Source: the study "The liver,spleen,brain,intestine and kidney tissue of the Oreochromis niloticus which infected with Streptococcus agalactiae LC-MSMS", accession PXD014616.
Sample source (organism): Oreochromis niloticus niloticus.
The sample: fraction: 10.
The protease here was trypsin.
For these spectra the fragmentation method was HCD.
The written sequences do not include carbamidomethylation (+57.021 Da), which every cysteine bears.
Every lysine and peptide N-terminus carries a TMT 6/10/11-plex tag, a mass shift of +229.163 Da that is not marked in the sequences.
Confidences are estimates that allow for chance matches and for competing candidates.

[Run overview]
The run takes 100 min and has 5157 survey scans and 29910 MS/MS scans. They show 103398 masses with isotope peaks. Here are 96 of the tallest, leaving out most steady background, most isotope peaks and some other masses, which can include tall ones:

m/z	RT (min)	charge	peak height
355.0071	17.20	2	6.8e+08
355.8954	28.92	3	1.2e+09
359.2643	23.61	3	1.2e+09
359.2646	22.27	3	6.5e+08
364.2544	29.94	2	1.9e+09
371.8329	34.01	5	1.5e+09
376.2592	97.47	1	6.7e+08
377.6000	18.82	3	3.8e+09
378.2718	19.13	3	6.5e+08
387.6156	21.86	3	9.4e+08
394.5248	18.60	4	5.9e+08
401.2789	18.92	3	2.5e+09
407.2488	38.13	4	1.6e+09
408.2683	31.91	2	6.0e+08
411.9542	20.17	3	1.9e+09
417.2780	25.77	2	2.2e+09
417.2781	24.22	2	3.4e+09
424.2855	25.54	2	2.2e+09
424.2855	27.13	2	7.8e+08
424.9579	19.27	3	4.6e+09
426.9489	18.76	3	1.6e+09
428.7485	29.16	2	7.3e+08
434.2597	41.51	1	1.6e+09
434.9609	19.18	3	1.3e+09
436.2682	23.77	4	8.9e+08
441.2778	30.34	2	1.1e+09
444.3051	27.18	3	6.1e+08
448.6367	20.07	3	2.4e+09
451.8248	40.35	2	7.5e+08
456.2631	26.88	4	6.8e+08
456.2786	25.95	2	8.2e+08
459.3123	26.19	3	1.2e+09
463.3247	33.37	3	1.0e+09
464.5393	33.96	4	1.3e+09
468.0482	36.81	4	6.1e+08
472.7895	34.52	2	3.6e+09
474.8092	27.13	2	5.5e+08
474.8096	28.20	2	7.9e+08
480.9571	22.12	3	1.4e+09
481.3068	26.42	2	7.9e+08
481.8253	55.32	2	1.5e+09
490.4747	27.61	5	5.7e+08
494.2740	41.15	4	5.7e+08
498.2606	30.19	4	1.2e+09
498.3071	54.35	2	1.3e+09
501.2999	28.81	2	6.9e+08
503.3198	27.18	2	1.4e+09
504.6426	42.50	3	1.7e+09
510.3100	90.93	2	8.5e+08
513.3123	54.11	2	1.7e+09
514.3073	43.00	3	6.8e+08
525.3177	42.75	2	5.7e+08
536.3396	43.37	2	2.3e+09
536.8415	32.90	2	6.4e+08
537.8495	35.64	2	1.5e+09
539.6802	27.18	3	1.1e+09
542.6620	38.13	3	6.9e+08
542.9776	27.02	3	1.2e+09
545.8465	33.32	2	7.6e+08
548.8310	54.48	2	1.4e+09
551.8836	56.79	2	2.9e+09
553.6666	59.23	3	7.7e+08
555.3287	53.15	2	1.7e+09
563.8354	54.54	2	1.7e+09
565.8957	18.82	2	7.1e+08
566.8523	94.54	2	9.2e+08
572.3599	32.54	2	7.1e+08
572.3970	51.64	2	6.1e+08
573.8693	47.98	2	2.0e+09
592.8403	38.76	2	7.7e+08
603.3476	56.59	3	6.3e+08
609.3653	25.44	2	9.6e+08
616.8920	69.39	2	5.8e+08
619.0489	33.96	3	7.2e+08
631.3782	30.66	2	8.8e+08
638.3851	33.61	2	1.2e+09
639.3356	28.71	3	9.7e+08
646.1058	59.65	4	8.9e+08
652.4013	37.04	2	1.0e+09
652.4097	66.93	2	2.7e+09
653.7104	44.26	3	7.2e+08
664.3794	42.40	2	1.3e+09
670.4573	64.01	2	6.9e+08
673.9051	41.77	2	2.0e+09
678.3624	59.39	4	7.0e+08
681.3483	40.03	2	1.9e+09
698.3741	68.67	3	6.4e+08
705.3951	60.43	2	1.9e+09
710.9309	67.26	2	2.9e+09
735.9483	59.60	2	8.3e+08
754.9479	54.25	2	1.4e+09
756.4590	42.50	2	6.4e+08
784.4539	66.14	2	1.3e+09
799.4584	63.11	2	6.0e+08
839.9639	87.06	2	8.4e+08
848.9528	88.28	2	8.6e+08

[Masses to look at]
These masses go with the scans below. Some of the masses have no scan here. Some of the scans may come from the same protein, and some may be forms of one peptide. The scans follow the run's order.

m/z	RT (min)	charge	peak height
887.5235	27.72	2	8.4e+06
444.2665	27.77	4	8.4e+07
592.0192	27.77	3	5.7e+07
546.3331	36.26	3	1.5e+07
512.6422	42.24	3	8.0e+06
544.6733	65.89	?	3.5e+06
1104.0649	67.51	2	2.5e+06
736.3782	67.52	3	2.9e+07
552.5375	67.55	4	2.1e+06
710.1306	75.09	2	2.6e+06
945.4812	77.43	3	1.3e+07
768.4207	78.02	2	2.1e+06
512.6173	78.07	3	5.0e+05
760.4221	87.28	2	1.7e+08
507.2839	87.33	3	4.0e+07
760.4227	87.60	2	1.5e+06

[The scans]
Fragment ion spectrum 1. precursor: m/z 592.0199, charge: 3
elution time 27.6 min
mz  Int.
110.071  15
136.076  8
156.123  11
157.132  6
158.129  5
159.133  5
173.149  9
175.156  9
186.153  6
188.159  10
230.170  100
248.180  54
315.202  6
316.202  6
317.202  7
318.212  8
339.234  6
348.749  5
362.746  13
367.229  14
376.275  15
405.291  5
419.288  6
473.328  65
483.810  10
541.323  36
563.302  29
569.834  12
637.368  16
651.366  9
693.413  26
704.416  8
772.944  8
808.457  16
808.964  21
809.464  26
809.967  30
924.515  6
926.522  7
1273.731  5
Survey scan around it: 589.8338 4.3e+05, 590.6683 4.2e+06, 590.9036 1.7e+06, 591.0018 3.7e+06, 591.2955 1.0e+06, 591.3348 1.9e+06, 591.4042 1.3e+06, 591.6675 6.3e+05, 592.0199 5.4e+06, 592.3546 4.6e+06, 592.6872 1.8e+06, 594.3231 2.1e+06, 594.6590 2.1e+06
Interpreted peaks:
ion	m/z
y1 +K	376.275
y2 +P	473.328
y4 +GY	693.413
y8²⁺	704.416
b1 +H	367.229
b2²⁺ +K	362.746
b3²⁺ +L	419.288
b4²⁺ +E	483.810
b5²⁺ +D	541.323
b6²⁺ +G	569.834
b7²⁺ +Y	651.366
a1	339.234
imm. H	110.071
imm. Y	136.076
tag ion	230.170
Match: HKLEDGYPK
How sure: 0.99
From: Hemopexin (hpxa, A0A669C9W7)

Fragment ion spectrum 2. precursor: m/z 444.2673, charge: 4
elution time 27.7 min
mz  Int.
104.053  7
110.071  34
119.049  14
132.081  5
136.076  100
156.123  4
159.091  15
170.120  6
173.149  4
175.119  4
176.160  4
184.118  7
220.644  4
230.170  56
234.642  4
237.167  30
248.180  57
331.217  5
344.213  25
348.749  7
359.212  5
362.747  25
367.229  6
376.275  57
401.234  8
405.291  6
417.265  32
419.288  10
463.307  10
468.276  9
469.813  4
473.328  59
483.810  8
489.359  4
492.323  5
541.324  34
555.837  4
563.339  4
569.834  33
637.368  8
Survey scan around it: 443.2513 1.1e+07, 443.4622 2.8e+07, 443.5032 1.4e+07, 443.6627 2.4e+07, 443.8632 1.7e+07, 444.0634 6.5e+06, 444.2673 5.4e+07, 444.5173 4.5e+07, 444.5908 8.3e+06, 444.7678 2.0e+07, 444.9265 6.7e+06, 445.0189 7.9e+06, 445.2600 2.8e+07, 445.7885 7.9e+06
The same neutral mass as scan 1, in a different charge state and at about the same time. Shared peaks include scan 1's b1, b2²⁺, b3²⁺, b4²⁺, b5²⁺, b6²⁺, y1 and y2.
Interpreted peaks:
ion	m/z
y1 +K	376.275
y2 +P	473.328
y2²⁺	237.167
b1 +H	367.229
b1²⁺	184.118
b2²⁺ +K	362.747
b3²⁺ +L	419.288
b4²⁺ +E	483.810
b5²⁺ +D	541.324
b6²⁺ +G	569.834
imm. H	110.071
imm. Y	136.076
tag ion	230.170
Match: HKLEDGYPK
How sure: 0.99
From: Hemopexin (hpxa, A0A669C9W7)

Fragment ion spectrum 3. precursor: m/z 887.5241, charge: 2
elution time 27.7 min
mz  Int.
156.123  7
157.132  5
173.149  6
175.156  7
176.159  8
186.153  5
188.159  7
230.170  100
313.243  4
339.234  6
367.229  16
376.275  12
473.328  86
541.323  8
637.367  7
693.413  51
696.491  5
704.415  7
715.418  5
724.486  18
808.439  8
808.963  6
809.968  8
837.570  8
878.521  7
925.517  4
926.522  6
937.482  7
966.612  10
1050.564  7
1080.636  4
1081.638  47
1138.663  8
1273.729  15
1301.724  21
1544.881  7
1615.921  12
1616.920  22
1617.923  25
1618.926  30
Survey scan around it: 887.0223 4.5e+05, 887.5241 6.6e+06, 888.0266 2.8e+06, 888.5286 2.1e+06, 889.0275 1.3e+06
Same neutral mass as scan 1, at another charge and at about the same time. The peaks in common include that scan's b1, b5²⁺, y1, y2, y4 and y8²⁺.
Interpreted peaks:
ion	m/z
y1 +K	376.275
y2 +P	473.328
y4 +GY	693.413
y5 +D	808.439
y6 +E	937.482
y7 +L	1050.564
y8²⁺ +K	704.415
b1 +H	367.229
b2 +K	724.486
b3 +L	837.570
b4 +E	966.612
b5 +D	1081.638
b5²⁺	541.323
b6 +G	1138.663
b7 +Y	1301.724
a1	339.234
a2	696.491
a7	1273.729
prec-H2O²⁺	878.521
int(KLED)	715.418
tag ion	230.170
Match: HKLEDGYPK
How sure: 0.99
From: Hemopexin (hpxa, A0A669C9W7)

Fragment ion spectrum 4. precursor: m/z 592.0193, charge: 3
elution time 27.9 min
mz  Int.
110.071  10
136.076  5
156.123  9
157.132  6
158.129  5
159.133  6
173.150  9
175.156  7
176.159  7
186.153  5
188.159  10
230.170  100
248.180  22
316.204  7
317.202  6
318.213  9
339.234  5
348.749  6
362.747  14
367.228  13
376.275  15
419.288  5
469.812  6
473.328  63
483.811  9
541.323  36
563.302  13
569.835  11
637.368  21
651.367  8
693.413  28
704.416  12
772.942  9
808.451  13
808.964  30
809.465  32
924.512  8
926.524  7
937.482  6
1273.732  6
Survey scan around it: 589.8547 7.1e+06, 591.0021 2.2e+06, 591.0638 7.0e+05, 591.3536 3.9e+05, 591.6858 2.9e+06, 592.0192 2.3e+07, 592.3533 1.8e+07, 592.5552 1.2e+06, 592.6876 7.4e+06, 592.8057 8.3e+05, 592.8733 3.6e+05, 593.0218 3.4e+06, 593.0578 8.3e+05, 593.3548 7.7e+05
The same precursor as scan 1 and at about the same time. Recurring here: scan 1's b4²⁺, b5²⁺, b6²⁺, b7²⁺, y1, y2, y4 and y8²⁺.
Interpreted peaks:
ion	m/z
y1 +K	376.275
y2 +P	473.328
y4 +GY	693.413
y6 +ED	937.482
y8²⁺ +KL	704.416
b1 +H	367.228
b2²⁺ +K	362.747
b3²⁺ +L	419.288
b4²⁺ +E	483.811
b5²⁺ +D	541.323
b6²⁺ +G	569.835
b7²⁺ +Y	651.367
a1	339.234
imm. H	110.071
imm. Y	136.076
tag ion	230.170
Match: HKLEDGYPK
How sure: 0.99
From: Hemopexin (hpxa, A0A669C9W7)

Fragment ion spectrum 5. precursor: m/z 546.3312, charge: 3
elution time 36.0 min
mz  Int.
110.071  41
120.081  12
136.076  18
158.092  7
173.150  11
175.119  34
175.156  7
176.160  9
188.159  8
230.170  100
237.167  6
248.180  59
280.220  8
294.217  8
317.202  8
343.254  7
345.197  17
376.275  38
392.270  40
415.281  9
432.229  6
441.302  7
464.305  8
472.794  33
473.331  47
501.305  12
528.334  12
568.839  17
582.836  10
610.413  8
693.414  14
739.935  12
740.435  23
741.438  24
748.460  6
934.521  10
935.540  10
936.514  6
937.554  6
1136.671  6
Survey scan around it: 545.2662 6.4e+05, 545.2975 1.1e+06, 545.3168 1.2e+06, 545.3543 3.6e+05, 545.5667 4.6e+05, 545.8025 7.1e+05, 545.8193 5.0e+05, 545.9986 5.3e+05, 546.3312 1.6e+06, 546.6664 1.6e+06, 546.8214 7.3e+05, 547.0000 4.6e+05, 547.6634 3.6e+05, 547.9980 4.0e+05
Against scan 3, this peptide measures about 137.06 Da lighter. The peaks in common include that scan's y1, y2 and y4. Shifted by that mass, divided by the ion's charge: scan 3's b5²⁺ to 472.794 (b4²⁺ here).
Interpreted peaks:
ion	m/z
y1 +K	376.275
y2 +P	473.331
y2²⁺	237.167
y4 +GY	693.414
b1²⁺ +K	294.217
b3²⁺ +LE	415.281
b4²⁺ +D	472.794
b5²⁺ +G	501.305
b6²⁺ +Y	582.836
imm. Y	136.076
tag ion	230.170
Match: KLEDGYPK
How sure: 0.99
From: Hemopexin (hpxa, A0A669C9W7)

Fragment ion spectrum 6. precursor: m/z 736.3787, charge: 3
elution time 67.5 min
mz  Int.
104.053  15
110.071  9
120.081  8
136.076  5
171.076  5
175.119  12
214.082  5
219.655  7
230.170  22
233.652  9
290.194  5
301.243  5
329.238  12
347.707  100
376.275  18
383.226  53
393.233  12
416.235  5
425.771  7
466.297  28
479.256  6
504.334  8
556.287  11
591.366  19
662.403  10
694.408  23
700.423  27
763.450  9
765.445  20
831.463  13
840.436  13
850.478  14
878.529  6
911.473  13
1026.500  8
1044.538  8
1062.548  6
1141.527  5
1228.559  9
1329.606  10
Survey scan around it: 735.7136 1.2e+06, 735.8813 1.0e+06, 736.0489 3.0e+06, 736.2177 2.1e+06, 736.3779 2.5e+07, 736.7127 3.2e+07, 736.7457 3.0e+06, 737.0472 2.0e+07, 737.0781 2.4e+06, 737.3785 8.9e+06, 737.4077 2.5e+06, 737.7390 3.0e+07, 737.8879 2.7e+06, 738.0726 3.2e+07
Interpreted peaks:
ion	m/z
y1 +R	175.119
y4 +YAF	556.287
y7 +GNI	840.436
y8 +A	911.473
y9 +N[+0.9840]	1026.500
y10 +D	1141.527
y11 +S	1228.559
y12 +T	1329.606
b1 +V	329.238
b2 +H	466.297
b2²⁺	233.652
b3²⁺ +L	290.194
b4 +D	694.408
b4²⁺	347.707
b5 +A	765.445
b5²⁺	383.226
b6 +I	878.529
a1	301.243
imm. H	110.071
imm. F	120.081
imm. Y	136.076
tag ion	230.170
Match: VHLDAITSDN[+0.9840]AGNIYAFR
How sure: 0.99
From: Hemopexin (hpxa, A0A669C9W7)

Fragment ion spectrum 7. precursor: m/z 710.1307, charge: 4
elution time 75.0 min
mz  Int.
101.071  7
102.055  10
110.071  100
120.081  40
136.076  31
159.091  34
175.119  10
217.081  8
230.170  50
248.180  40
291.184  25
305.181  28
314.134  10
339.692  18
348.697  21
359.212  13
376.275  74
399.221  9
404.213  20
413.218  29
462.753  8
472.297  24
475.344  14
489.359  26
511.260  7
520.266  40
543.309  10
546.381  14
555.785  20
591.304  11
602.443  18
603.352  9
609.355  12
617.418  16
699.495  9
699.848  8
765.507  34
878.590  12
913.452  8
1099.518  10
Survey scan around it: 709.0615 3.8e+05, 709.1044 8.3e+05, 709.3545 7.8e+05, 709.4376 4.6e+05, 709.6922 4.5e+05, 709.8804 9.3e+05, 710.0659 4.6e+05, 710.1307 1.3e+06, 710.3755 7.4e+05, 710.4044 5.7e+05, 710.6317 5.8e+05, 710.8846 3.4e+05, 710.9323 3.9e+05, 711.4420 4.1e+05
Interpreted peaks:
ion	m/z
y1 +K	376.275
y2 +I	489.359
y3 +L	602.443
y4 +Y	765.507
y5 +L	878.590
b1 +E	359.212
b2 +L	472.297
b3 +H	609.355
b3²⁺	305.181
b4²⁺ +S	348.697
b5²⁺ +E	413.218
b6²⁺ +V	462.753
b7²⁺ +D	520.266
b8²⁺ +A	555.785
b9²⁺ +A	591.304
b4-H2O²⁺	339.692
b5-H2O²⁺	404.213
b7-H2O²⁺	511.260
int(SE)	217.081
imm. E	102.055
imm. H	110.071
imm. F	120.081
imm. Y	136.076
tag ion	230.170
Match: ELHSEVDAAFSYENHLYLIK with an M+1 precursor
How sure: 0.95
From: Hemopexin (hpxa, A0A669C9W7)

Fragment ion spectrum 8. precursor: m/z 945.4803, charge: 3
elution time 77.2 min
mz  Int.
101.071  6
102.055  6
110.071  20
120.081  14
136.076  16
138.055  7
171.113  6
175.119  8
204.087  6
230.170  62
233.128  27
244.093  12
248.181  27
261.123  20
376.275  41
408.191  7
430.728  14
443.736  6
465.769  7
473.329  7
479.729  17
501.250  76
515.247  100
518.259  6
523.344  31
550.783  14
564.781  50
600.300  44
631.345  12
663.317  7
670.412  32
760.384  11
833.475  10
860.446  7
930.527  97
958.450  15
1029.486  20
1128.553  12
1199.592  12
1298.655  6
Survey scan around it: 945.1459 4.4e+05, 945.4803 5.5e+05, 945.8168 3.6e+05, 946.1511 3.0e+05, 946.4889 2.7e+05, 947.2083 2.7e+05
Interpreted peaks:
ion	m/z
y1 +K	376.275
y2 +F	523.344
y3 +F	670.412
y4 +Y	833.475
y5 +P	930.527
y5²⁺	465.769
b3 +CAG	518.259
b4 +L	631.345
b5 +E	760.384
b7-CH4SO	958.450
b8-CH4SO	1029.486
b9-CH4SO	1128.553
b10-CH4SO	1199.592
b11-CH4SO	1298.655
int(PYF)	408.191
imm. E	102.055
imm. F	120.081
imm. Y	136.076
tag ion	230.170
Match: CAGLEM[+15.9949]DAVAVNEEGIPYFFK
How sure: 0.90
From: Hemopexin (hpxa, A0A669C9W7)

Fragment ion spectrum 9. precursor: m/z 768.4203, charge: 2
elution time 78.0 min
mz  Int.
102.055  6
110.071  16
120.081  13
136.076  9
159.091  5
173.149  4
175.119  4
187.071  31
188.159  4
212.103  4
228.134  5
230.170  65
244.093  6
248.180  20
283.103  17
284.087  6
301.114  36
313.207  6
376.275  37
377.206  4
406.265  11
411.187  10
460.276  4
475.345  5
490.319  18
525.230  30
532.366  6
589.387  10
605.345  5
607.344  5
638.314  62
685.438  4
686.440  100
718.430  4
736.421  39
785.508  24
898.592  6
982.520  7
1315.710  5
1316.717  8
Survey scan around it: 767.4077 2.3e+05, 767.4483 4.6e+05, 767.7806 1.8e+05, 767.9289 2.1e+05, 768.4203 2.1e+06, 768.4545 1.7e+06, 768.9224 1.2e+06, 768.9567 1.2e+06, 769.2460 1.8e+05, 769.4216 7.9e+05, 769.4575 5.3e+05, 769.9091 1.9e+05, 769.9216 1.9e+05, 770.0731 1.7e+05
Interpreted peaks:
ion	m/z
y1 +K	376.275
y2 +N	490.319
y3 +D	605.345
y4 +L	718.430
b1 +M[+15.9949]	377.206
b2-CH4SO	460.276
b3-CH4SO	607.344
b6-CH4SO	982.520
prec-CH4SO²⁺	736.421
imm. F	120.081
tag ion	230.170
Match: M[+15.9949]FFFLDNK
How sure: 0.90
From: Hemopexin (hpxa, A0A669C9W7)

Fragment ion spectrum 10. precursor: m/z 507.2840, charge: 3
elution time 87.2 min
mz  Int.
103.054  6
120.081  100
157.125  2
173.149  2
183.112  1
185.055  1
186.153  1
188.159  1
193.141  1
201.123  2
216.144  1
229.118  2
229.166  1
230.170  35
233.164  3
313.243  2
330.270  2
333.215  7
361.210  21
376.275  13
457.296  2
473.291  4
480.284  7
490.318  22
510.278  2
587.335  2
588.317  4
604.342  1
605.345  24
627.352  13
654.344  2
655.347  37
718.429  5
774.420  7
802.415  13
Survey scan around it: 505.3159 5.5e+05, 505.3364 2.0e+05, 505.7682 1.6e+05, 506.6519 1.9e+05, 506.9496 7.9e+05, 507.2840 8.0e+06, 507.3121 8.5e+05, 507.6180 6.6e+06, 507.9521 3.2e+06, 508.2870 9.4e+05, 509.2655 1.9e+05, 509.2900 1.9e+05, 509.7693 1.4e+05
Relative to scan 9, the neutral mass is about 16.00 Da lighter. Recurring here: scan 9's y1, y2, y3 and y4. Shifted by that mass: that scan's b1 to 361.210.
Interpreted peaks:
ion	m/z
y1 +K	376.275
y2 +N	490.318
y3 +D	605.345
y4 +L	718.429
b1 +M	361.210
b3 +FF	655.347
b4 +F	802.415
y2-NH3	473.291
y3-H2O	587.335
y3-NH3	588.317
a1	333.215
a2	480.284
a3	627.352
a4	774.420
int(LD-CO)	201.123
int(LD)	229.118
imm. F	120.081
tag ion	230.170
Match: MFFFLDNK
How sure: 0.99
From: Hemopexin (hpxa, A0A669C9W7)

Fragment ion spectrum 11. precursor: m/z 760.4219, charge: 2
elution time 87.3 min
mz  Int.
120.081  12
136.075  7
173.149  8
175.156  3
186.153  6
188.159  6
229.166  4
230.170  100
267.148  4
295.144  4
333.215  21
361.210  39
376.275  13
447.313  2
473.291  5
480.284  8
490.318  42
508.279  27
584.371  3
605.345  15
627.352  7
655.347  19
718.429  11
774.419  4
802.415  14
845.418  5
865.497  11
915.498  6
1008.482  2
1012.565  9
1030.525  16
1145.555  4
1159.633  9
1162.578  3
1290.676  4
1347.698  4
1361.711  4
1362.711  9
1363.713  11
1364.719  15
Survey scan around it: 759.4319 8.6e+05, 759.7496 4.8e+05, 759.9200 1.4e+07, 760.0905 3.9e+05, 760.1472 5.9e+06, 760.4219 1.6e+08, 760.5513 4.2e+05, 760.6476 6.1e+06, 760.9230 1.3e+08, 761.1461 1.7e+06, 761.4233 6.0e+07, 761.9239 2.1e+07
Same neutral mass as scan 10, at another charge and at about the same time. The peaks in common include that scan's b1, b3, b4, y1, y2, y3 and y4.
Interpreted peaks:
ion	m/z
y1 +K	376.275
y2 +N	490.318
y3 +D	605.345
y4 +L	718.429
y5 +F	865.497
y6 +F	1012.565
y7 +F	1159.633
b1 +M	361.210
b2 +F	508.279
b3 +F	655.347
b4 +F	802.415
b5 +L	915.498
b6 +D	1030.525
y2-NH3	473.291
a1	333.215
a2	480.284
a3	627.352
a4	774.419
int(FF-CO)	267.148
int(FF)	295.144
imm. F	120.081
tag ion	230.170
Match: MFFFLDNK
How sure: 0.99
From: Hemopexin (hpxa, A0A669C9W7)

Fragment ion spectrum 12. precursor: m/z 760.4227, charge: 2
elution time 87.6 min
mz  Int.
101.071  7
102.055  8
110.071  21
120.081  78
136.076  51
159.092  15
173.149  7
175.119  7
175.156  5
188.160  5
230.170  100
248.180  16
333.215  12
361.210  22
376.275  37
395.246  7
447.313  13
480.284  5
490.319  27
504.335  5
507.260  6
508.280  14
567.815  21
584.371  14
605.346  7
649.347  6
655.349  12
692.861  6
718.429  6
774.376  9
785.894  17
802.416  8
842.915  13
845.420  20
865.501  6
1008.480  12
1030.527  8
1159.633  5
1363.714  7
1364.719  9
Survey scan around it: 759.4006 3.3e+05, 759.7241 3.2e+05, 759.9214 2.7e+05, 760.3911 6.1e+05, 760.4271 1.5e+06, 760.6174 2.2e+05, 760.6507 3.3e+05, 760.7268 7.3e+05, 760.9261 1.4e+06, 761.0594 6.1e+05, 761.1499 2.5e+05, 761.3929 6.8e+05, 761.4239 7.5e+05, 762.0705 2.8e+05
The same neutral mass as scan 10, at another charge and at about the same time. The peaks in common include scan 10's b1, b3, b4, y1, y2, y3 and y4.
Interpreted peaks:
ion	m/z
y1 +K	376.275
y2 +N	490.319
y3 +D	605.346
y4 +L	718.429
y5 +F	865.501
y7 +FF	1159.633
b1 +M	361.210
b2 +F	508.280
b3 +F	655.349
b4 +F	802.416
b6 +LD	1030.527
a1	333.215
a2	480.284
imm. F	120.081
tag ion	230.170
Match: MFFFLDNK
How sure: 0.99
From: Hemopexin (hpxa, A0A669C9W7)

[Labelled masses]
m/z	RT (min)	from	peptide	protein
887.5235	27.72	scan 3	HKLEDGYPK	hpxa
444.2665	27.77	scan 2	HKLEDGYPK	hpxa
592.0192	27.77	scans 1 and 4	HKLEDGYPK	hpxa
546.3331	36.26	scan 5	KLEDGYPK	hpxa
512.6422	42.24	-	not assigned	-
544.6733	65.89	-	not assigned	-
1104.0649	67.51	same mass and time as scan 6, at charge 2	VHLDAITSDN[+0.9840]AGNIYAFR	hpxa
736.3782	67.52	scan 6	VHLDAITSDN[+0.9840]AGNIYAFR	hpxa
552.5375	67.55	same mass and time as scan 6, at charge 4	VHLDAITSDN[+0.9840]AGNIYAFR	hpxa
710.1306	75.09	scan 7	ELHSEVDAAFSYENHLYLIK with an M+1 precursor	hpxa
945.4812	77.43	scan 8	CAGLEM[+15.9949]DAVAVNEEGIPYFFK	hpxa
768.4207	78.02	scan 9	M[+15.9949]FFFLDNK	hpxa
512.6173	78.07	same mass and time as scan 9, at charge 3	M[+15.9949]FFFLDNK	hpxa
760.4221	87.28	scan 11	MFFFLDNK	hpxa
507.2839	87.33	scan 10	MFFFLDNK	hpxa
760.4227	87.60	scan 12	MFFFLDNK	hpxa

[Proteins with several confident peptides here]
- Scans 1, 2, 3, 4, 5, 6, 7, 8, 9, 10, 11 and 12: 6 peptides of Hemopexin (hpxa, A0A669C9W7). These scans cover residues 154-174, 223-230, 237-245, 364-381 and 405-424 of its 549 residues.